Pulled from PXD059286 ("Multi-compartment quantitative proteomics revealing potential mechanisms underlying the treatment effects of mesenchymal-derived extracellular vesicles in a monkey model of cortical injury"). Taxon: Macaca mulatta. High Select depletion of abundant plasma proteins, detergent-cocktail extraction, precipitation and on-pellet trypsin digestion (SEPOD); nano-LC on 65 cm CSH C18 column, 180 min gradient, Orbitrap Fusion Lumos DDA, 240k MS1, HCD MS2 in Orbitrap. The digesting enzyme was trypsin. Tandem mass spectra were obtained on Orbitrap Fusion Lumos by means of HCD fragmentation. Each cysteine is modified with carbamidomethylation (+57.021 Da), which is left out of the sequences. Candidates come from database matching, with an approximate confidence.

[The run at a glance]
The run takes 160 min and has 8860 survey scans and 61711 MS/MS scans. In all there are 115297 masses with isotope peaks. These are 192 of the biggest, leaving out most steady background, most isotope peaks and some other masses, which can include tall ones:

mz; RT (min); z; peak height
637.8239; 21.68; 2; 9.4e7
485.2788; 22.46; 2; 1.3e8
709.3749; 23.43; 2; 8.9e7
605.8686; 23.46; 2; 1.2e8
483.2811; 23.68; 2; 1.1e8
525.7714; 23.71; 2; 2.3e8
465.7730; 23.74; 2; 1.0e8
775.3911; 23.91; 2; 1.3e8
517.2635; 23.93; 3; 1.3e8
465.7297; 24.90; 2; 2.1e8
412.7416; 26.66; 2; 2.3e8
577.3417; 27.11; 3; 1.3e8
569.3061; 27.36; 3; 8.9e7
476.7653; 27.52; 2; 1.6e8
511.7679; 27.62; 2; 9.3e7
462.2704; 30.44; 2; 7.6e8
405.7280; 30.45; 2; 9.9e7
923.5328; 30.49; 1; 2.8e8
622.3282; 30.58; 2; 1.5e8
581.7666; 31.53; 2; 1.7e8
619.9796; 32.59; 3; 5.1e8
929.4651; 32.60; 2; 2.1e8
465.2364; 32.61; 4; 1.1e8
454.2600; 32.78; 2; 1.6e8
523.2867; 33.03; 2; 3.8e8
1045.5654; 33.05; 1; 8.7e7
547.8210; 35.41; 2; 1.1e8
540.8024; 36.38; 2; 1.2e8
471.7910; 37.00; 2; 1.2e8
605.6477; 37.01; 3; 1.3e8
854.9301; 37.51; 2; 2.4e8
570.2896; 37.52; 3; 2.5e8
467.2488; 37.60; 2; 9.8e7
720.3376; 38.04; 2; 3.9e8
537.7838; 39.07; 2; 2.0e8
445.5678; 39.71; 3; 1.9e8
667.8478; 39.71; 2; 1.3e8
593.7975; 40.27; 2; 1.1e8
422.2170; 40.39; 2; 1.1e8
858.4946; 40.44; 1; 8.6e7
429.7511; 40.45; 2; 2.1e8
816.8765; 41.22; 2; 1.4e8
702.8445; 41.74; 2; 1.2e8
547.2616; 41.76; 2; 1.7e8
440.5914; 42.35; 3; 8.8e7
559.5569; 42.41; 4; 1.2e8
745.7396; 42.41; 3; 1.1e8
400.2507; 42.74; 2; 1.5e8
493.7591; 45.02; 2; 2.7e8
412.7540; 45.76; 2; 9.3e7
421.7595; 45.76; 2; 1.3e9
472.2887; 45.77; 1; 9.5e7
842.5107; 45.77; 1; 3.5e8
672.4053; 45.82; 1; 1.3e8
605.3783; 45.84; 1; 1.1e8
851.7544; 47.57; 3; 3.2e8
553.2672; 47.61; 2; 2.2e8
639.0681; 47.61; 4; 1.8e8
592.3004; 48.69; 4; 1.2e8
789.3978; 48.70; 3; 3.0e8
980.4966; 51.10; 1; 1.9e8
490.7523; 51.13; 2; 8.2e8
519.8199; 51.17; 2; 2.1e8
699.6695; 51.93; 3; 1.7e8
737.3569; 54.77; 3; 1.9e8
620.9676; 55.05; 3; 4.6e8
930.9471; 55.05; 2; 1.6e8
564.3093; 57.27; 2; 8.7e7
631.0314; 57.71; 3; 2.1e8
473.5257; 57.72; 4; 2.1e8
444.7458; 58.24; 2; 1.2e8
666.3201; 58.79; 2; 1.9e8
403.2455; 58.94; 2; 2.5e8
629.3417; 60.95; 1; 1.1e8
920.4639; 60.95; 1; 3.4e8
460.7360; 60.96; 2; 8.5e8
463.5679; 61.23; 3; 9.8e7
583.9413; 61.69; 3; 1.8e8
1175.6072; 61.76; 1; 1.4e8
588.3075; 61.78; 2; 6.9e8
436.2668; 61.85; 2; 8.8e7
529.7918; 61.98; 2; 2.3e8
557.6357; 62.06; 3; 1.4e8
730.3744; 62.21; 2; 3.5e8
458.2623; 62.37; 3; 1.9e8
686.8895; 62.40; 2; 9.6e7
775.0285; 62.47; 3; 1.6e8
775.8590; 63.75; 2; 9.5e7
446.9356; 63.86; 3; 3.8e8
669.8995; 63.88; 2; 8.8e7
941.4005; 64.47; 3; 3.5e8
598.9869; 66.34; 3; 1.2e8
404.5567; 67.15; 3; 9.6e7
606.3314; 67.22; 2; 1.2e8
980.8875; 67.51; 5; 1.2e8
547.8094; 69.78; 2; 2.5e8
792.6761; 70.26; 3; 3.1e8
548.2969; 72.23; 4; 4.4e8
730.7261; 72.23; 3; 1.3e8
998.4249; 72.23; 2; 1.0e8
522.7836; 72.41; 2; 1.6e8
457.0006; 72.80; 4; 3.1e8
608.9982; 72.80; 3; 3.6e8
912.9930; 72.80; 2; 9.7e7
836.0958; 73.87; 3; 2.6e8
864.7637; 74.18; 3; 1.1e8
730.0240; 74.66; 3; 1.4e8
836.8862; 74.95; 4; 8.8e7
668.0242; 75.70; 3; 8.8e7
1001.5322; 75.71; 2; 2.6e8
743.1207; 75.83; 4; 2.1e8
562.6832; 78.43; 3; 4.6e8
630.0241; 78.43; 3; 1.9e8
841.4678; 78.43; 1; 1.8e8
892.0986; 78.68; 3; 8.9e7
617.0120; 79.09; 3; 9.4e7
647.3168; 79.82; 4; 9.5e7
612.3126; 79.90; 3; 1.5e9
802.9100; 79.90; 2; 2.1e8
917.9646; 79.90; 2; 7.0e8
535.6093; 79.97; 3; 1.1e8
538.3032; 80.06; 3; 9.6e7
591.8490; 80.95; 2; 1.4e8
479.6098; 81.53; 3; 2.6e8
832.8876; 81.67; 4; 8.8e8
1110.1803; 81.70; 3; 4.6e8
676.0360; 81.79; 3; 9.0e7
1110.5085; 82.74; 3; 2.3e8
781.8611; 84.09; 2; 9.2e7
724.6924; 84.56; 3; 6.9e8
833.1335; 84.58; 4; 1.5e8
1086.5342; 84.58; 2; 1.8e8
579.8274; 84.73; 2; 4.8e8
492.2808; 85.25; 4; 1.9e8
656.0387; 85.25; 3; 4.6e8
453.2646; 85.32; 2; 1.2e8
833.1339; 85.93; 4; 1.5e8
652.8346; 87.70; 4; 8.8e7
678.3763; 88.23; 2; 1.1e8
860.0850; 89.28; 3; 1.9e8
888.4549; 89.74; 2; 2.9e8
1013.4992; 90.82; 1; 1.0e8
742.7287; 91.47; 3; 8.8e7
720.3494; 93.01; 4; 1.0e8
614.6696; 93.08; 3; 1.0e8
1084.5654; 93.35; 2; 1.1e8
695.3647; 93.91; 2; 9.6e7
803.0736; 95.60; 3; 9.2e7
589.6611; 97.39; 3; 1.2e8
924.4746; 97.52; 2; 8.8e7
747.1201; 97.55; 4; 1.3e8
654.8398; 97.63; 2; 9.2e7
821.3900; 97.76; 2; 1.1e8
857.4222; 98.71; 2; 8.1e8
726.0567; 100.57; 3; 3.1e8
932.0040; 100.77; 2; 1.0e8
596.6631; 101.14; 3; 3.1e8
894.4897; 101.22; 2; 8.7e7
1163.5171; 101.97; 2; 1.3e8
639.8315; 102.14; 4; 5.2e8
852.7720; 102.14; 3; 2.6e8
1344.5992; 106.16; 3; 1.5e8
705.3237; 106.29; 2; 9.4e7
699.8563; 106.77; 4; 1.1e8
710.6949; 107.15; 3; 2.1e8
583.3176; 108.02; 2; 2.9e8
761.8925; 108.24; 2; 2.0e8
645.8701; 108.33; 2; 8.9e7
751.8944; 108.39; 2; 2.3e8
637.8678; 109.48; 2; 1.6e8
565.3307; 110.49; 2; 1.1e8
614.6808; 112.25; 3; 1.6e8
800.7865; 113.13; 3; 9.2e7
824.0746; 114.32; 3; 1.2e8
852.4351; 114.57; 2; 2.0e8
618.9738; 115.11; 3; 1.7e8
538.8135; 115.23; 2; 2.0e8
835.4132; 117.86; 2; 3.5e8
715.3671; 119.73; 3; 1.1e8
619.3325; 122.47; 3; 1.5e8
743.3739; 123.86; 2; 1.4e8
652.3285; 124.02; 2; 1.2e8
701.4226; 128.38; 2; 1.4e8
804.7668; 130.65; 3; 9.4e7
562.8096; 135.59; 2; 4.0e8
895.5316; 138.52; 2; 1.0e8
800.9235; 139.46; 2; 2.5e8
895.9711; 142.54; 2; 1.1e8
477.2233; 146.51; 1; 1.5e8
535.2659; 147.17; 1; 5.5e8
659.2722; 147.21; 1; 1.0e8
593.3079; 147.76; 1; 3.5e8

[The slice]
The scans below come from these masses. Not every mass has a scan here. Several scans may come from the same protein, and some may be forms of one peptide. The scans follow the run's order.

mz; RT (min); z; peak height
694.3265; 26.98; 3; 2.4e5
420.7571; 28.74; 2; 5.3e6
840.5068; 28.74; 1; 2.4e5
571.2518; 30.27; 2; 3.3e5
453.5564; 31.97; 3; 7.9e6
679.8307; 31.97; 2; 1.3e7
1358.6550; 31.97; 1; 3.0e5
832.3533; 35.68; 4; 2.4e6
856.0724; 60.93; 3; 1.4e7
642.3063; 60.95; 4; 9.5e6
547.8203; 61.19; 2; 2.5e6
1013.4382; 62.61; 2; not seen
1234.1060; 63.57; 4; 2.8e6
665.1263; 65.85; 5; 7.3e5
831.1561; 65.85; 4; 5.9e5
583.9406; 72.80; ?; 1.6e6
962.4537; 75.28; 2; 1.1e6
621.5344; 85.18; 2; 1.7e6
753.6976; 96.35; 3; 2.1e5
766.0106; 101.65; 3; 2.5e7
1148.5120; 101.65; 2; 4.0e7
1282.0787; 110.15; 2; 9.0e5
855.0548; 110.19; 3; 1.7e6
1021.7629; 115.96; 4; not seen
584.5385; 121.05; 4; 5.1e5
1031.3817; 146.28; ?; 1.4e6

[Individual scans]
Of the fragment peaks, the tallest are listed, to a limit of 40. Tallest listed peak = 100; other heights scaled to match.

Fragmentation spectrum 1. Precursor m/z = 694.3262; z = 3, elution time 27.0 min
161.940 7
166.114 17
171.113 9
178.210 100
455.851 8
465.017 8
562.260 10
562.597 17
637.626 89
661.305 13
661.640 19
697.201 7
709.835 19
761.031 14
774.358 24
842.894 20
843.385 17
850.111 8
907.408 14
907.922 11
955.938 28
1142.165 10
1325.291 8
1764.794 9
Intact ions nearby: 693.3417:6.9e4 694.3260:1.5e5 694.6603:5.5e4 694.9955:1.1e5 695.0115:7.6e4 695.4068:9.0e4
Likeliest peptide: VAPEHEGHYVCEVQDRR (90%)
Protein: Vascular endothelial growth factor receptor 3 (FLT4, F6YJD2)
Fragment matches:
y2++	166.114
b2+	171.113
y15+++	637.626
y16+++	661.305
y16+++ iso1	661.640
y11++	709.835
y12++	774.358
y13++	842.894
y14++	907.408
y15++	955.938

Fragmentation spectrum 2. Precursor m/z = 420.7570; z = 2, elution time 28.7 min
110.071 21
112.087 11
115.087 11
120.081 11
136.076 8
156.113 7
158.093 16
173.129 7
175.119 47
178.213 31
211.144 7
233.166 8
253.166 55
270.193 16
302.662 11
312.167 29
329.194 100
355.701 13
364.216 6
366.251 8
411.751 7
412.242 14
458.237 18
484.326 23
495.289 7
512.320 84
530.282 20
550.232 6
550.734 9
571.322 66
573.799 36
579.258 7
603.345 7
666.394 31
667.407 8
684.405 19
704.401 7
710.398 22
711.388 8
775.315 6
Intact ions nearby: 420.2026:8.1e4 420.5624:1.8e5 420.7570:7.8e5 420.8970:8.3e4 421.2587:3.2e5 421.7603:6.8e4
Likeliest peptide: LRLEPGR (99%)
Protein: Complement C4-B preproprotein (C4B, H9YW54)
Fragment matches:
imm. R-NH3	112.087
y1-NH3+	158.093
y1+	175.119
b2-NH3+	253.166
b2+	270.193
y3-NH3+	312.167
y3+	329.194
y6-NH3++	355.701
y6++	364.216
b3-NH3+	366.251
precursor-H2O++	411.751
precursor-NH3++	412.242
y4+	458.237
a4+	484.326
b4-NH3+	495.289
b4+	512.320
y5+	571.322
b6+	666.394
y6-NH3+	710.398

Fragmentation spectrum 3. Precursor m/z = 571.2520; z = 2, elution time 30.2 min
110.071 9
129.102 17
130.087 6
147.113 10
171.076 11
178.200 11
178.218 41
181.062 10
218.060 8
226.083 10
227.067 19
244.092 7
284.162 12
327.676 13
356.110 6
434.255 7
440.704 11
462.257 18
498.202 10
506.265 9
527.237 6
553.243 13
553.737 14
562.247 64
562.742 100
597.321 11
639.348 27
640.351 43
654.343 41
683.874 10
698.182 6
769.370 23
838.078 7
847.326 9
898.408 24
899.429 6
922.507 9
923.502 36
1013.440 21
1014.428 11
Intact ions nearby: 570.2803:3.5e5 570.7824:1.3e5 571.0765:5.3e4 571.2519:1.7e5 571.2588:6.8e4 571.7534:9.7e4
Likeliest peptide: QDEDGYRMK (99%)
Protein: Complement C4-B preproprotein (C4B, H9YW54)
Fragment matches:
y1-H2O+	129.102
y1-NH3+	130.087
y1+	147.113
b2-H2O+	226.083
b2-NH3+	227.067
b2+	244.092
y5++	327.676
b3-NH3+	356.110
y3+	434.255
y7-H2O++	440.704
b8++	498.202
precursor-H2O++	562.247
precursor-NH3++	562.742
y4+	597.321
y5+	654.343
y6+	769.370
b7-NH3+	847.326
y7+	898.408
y8+	1013.440

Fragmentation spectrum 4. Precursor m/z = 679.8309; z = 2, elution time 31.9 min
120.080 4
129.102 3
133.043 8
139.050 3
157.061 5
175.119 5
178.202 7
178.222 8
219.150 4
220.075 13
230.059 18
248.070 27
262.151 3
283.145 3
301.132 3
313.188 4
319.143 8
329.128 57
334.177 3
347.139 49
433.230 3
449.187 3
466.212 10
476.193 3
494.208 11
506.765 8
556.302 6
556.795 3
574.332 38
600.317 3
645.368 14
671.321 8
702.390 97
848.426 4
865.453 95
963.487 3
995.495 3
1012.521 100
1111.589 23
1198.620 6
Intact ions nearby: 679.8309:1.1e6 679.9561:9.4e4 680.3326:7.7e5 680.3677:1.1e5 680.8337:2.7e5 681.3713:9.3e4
Likeliest peptide: CSVFYGAPSKSR (99%)
Protein: Complement C4-B preproprotein (C4B, H9YW54)
Fragment matches:
imm. F	120.080
a1+	133.043
y1+	175.119
a2+	220.075
b2-H2O+	230.059
b2+	248.070
y2+	262.151
internal PSK	313.188
a3+	319.143
b3-H2O+	329.128
internal SVF	334.177
b3+	347.139
y8++	433.230
a4+	466.212
b4-H2O+	476.193
b4+	494.208
y9++	506.765
y10++	556.302
y5+	574.332
y6+	645.368
precursor-NH3++	671.321
y7+	702.390
y8-NH3+	848.426
y8+	865.453
y9-NH3+	995.495
y9+	1012.521
y10+	1111.589
y11+	1198.620

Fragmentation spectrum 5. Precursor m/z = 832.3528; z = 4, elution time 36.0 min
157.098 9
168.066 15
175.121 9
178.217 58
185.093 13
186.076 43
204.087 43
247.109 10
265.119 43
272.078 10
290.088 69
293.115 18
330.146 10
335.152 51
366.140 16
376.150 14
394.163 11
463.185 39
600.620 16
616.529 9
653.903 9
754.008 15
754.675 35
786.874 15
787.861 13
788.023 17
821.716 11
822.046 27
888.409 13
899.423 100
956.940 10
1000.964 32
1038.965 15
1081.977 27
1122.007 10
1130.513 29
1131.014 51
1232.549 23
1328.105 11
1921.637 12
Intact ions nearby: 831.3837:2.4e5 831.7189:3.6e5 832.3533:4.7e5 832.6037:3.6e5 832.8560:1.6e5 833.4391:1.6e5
Likeliest peptide: no confident match

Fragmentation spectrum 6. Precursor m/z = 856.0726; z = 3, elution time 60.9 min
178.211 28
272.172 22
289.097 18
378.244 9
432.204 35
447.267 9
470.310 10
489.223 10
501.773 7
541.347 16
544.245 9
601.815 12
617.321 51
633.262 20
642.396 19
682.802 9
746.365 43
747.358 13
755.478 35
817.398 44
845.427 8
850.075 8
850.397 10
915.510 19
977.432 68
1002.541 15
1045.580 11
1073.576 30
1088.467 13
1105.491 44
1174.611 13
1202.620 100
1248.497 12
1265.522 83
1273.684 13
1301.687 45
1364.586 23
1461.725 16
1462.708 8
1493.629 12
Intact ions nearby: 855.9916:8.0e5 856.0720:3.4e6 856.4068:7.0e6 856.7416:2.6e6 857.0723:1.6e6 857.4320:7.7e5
Likeliest peptide: SRLLATLCSAEVCQCAEGKCPR (99%)
Protein: Complement C4-B preproprotein (C4B, H9YW54)
Fragment matches:
y2+	272.172
internal CQ	289.097
b7++	378.244
y3+	432.204
b4+	470.310
y8++	489.223
b9++	501.773
b5+	541.347
y9-H2O++	544.245
b11++	601.815
y5+	617.321
y10++	633.262
b6+	642.396
y11++	682.802
y6+	746.365
b7+	755.478
y7+	817.398
precursor-H2O+++	850.075
precursor-NH3+++	850.397
b8+	915.510
y8+	977.432
b9+	1002.541
a10+	1045.580
b10+	1073.576
y9-NH3+	1088.467
y9+	1105.491
b11+	1202.620
y10-NH3+	1248.497
y10+	1265.522
b12+	1301.687
y11+	1364.586
b13+	1461.725
y12+	1493.629

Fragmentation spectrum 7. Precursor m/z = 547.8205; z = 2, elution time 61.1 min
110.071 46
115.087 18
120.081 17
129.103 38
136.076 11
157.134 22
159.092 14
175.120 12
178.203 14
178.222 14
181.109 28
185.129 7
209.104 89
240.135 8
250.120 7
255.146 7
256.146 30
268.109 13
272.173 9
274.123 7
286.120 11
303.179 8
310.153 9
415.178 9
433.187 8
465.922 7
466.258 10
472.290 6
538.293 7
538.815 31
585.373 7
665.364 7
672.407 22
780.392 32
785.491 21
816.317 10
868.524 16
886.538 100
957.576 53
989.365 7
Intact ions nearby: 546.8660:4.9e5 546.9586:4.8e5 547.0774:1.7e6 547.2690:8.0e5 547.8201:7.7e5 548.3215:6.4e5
Likeliest peptide: HATLSLSIPR (99%)
Protein: Vascular endothelial growth factor receptor 3 (FLT4, F6YJD2)
Fragment matches:
imm. H	110.071
y1+	175.120
a2+	181.109
b2+	209.104
y2-NH3+	255.146
y2+	272.173
b6-H2O++	303.179
b3+	310.153
y4+	472.290
precursor-H2O++	538.815
y5+	585.373
y6+	672.407
y7+	785.491
y8-H2O+	868.524
y8+	886.538
y9+	957.576

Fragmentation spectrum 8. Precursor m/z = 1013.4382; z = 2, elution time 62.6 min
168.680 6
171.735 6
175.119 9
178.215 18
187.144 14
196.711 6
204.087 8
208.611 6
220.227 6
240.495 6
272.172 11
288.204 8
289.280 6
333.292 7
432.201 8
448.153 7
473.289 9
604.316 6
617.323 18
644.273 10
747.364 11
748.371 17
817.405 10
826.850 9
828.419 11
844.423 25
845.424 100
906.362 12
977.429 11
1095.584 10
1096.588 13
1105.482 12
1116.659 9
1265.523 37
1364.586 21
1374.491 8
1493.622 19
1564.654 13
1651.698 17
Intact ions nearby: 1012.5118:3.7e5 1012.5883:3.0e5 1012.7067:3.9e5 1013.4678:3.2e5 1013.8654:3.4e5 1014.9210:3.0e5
Compared with scan 6, this peptide measures about 540.33 Da lighter. Shared peaks include that scan's y3+, y5+, y7+, y8+, y9+, y10+, y11+ and y12+.
Likeliest peptide: TLCSAEVCQCAEGKCPR (99%)
Protein: Complement C4-B preproprotein (C4B, H9YW54)
Fragment matches:
y1+	175.119
a2+	187.144
y2+	272.172
y3+	432.201
internal CSAE	448.153
y5+	617.323
b6-H2O+	644.273
y7+	817.405
y15++	906.362
y8+	977.429
y9+	1105.482
y10+	1265.523
y11+	1364.586
y12+	1493.622
y13+	1564.654
y14+	1651.698

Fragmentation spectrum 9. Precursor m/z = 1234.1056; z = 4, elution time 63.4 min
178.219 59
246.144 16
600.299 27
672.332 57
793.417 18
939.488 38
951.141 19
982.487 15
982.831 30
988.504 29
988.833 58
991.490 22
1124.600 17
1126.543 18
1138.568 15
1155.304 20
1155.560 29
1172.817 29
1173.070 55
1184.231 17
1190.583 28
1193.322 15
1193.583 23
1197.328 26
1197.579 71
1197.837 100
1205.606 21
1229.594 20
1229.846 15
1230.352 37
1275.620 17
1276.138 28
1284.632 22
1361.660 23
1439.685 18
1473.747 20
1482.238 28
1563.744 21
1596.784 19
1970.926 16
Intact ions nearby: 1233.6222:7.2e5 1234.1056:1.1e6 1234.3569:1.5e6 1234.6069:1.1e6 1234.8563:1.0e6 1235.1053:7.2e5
Likeliest peptide: not identified

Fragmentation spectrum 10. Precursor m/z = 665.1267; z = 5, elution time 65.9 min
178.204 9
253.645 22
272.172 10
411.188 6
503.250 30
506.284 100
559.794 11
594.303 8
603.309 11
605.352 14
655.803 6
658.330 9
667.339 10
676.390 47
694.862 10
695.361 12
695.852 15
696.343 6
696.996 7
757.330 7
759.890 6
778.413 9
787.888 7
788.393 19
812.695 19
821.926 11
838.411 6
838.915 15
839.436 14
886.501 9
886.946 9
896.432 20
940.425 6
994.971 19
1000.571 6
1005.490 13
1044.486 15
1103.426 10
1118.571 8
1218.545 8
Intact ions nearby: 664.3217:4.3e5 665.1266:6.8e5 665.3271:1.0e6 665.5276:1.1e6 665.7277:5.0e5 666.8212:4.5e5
Likeliest peptide: AIHVHQFGDLSQGCESTGPHYNPLAVPHPR (90%)
Protein: Superoxide dismutase [Cu-Zn] (SOD3, F7H9D9)
Fragment matches:
y4++	253.645
y2+	272.172
b9++	503.250
y4+	506.284
b10++	559.794
b11-H2O++	594.303
b11++	603.309
y5+	605.352
b12-H2O++	658.330
b12++	667.339
y6+	676.390
b13++	695.852
y14++	778.413
b22+++	812.695
y15++	821.926
y18++	994.971
y9+	1000.571
b9+	1005.490
b10+	1118.571
b22++	1218.545

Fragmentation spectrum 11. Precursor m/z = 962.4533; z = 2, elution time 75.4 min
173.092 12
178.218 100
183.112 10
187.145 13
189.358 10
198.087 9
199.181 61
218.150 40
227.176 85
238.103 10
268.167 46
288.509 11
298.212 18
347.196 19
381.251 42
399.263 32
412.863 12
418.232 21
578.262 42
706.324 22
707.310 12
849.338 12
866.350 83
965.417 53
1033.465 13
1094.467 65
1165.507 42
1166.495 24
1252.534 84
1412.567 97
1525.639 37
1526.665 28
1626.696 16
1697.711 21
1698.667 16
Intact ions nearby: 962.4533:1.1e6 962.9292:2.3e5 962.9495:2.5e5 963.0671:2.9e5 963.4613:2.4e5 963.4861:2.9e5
Likeliest peptide: LLATLCSAEVCQCAEGK(me) (60%); or LLATLCSAEVCQCAE(me)GK (10%)
The fragments leave the site open.
Protein: Complement C4-B preproprotein (C4B, H9YW54), if the peptide is right
Fragment matches (top candidate):
internal AT	173.092
a2+	199.181
y2+	218.150
b2+	227.176
b3+	298.212
y3+	347.196
b4-H2O+	381.251
b4+	399.263
y4+	418.232
y5+	578.262
y6+	706.324
y7-NH3+	849.338
y7+	866.350
y8+	965.417
y9+	1094.467
y10+	1165.507
y11+	1252.534
y12+	1412.567
y13+	1525.639
y14+	1626.696
y15+	1697.711

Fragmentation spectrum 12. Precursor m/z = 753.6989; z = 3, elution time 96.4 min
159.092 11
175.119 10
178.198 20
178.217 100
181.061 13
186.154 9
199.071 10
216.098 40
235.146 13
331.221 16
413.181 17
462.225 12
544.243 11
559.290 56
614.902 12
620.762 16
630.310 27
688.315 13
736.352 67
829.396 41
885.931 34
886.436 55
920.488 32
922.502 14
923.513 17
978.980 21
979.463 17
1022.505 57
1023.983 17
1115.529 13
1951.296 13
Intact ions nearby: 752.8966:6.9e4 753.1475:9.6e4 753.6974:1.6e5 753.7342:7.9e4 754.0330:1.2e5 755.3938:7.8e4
Likeliest peptide: SQSSVLWPDGQEVVWDDRR (90%)
Protein: Vascular endothelial growth factor receptor 3 (FLT4, F6YJD2)
Fragment matches:
imm. W	159.092
y1+	175.119
b2-NH3+	199.071
b2+	216.098
y2+	331.221
y4-NH3+	544.243
y10++	630.310
y12++	736.352
y13++	829.396
y14++	885.931
y14++ iso1	886.436
y16++	978.980
y17++	1022.505

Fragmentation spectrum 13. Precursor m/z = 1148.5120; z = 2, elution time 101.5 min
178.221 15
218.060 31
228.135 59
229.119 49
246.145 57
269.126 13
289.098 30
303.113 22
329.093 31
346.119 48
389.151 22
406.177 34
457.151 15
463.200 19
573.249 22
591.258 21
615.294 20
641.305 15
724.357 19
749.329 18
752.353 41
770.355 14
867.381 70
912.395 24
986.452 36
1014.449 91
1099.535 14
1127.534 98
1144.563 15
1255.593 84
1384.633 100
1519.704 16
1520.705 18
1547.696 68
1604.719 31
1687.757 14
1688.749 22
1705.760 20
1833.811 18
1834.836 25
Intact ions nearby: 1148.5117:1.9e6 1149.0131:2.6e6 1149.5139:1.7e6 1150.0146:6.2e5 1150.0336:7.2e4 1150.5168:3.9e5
Likeliest peptide: AACAQLHDFLQEYGTQGCQV (99%)
Protein: Complement C4-B preproprotein (C4B, H9YW54)
Fragment matches:
internal GC	218.060
y2-H2O+	228.135
y2-NH3+	229.119
y2+	246.145
internal CQ	289.098
b3+	303.113
internal QGC	346.119
y3-NH3+	389.151
y3+	406.177
y4+	463.200
y5+	591.258
b6+	615.294
a7+	724.357
y7+	749.329
b7+	752.353
b8+	867.381
y8+	912.395
a9+	986.452
b9+	1014.449
a10+	1099.535
b10+	1127.534
b11+	1255.593
b12+	1384.633
a13+	1519.704
a13+ iso1	1520.705
b13+	1547.696
b14+	1604.719
b15-H2O+	1687.757
b15-NH3+	1688.749
b15+	1705.760

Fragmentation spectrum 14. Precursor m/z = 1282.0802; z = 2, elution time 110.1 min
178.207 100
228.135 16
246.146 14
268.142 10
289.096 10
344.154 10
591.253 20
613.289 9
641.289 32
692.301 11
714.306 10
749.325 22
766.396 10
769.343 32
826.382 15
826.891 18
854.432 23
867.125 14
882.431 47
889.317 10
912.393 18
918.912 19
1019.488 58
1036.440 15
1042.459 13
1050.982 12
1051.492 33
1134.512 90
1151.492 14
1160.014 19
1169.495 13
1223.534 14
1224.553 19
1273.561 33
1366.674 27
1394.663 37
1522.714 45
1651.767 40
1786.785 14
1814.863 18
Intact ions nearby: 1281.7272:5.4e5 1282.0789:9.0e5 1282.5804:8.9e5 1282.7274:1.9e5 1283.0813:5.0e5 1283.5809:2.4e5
Relative to scan 13, the neutral mass is about 267.14 Da heavier. Recurring here: scan 13's y2+, y5+, y7+ and y8+. Shifted by that mass: scan 13's b6+ to 882.431 (b8+ here), b7+ to 1019.488 (b9+ here), b8+ to 1134.512 (b10+ here), b10+ to 1394.663 (b12+ here), b11+ to 1522.714 (b13+ here).
Likeliest peptide: (pyro)-QRAACAQLHDFLQEYGTQGCQV (99%)
Protein: Complement C4-B preproprotein (C4B, H9YW54)
Fragment matches:
y2-H2O+	228.135
y2+	246.146
b2+	268.142
internal CQ	289.096
y5+	591.253
a6+	613.289
b6+	641.289
y6+	692.301
y7+	749.325
b7+	769.343
b14++	826.382
b14++ iso1	826.891
a8+	854.432
b8+	882.431
y8+	912.393
b9+	1019.488
b18-NH3++	1042.459
b18++	1050.982
b10+	1134.512
y10-H2O+	1151.492
y10+	1169.495
b21++	1223.534
precursor-NH3++	1273.561
a12+	1366.674
b12+	1394.663
b13+	1522.714
b14+	1651.767
b15+	1814.863

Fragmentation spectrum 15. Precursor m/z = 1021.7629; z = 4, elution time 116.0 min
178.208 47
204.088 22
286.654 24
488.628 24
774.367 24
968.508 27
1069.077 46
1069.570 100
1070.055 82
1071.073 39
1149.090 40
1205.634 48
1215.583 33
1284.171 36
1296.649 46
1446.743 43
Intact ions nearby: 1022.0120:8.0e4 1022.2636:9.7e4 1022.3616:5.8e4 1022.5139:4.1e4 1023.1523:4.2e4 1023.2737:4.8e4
Likeliest peptide: unidentified

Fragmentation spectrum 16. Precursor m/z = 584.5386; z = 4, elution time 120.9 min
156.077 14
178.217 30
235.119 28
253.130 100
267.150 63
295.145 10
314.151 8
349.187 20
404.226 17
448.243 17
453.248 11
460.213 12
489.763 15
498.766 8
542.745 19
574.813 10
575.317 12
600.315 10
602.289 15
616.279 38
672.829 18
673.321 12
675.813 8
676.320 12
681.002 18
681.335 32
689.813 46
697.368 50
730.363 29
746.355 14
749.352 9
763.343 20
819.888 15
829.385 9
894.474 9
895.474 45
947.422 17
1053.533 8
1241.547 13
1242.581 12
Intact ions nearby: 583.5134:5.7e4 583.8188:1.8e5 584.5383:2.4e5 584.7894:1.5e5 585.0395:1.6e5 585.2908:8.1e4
Likeliest peptide: LGSQQDQEEPEVQGLPDPGRR (60%)
Protein: Capping protein, Arp2/3 and myosin-I linker protein 3 (CARMIL3, F7E9C7), if the peptide is right
Fragment matches:
y6++	349.187
y9-NH3++	489.763
y5+	600.315
y6+	697.368
b11+	1241.547

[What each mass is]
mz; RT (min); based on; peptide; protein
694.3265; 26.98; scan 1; VAPEHEGHYVCEVQDRR; FLT4
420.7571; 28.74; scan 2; LRLEPGR; C4B
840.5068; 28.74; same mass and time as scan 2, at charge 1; LRLEPGR; C4B
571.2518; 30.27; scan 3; QDEDGYRMK; C4B
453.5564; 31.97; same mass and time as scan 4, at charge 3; CSVFYGAPSKSR; C4B
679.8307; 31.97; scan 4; CSVFYGAPSKSR; C4B
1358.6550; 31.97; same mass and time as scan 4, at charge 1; CSVFYGAPSKSR; C4B
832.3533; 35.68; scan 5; unlabelled; -
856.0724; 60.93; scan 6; SRLLATLCSAEVCQCAEGKCPR; C4B
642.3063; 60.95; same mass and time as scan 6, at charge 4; SRLLATLCSAEVCQCAEGKCPR; C4B
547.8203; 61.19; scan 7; HATLSLSIPR; FLT4
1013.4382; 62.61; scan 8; TLCSAEVCQCAEGKCPR; C4B
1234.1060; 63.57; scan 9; unlabelled; -
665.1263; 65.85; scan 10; AIHVHQFGDLSQGCESTGPHYNPLAVPHPR; SOD3
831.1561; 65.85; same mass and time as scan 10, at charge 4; AIHVHQFGDLSQGCESTGPHYNPLAVPHPR; SOD3
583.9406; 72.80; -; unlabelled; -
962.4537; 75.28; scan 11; LLATLCSAEVCQCAEGK(me) (uncertain); C4B, if the peptide is right
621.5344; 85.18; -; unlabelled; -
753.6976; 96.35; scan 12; SQSSVLWPDGQEVVWDDRR; FLT4
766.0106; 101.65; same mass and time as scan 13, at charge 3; AACAQLHDFLQEYGTQGCQV; C4B
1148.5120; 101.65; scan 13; AACAQLHDFLQEYGTQGCQV; C4B
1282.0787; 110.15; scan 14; (pyro)-QRAACAQLHDFLQEYGTQGCQV; C4B
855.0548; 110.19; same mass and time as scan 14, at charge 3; (pyro)-QRAACAQLHDFLQEYGTQGCQV; C4B
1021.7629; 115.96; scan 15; unlabelled; -
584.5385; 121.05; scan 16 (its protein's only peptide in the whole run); LGSQQDQEEPEVQGLPDPGRR (uncertain); CARMIL3, if the peptide is right (rests on one peptide)
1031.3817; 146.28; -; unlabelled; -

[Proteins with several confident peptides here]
- Scans 1, 7 and 12: 3 peptides of Vascular endothelial growth factor receptor 3 (FLT4, F6YJD2). These scans cover residues 171-189 and 633-659 of its 1362 residues.
- Scans 2, 3, 4, 6, 8, 13 and 14: 7 peptides of Complement C4-B preproprotein (C4B, H9YW54). These scans cover residues 1566-1597, 1607-1615, 1675-1681 and 1723-1744 of its 1744 residues. Scan 11 may belong here too.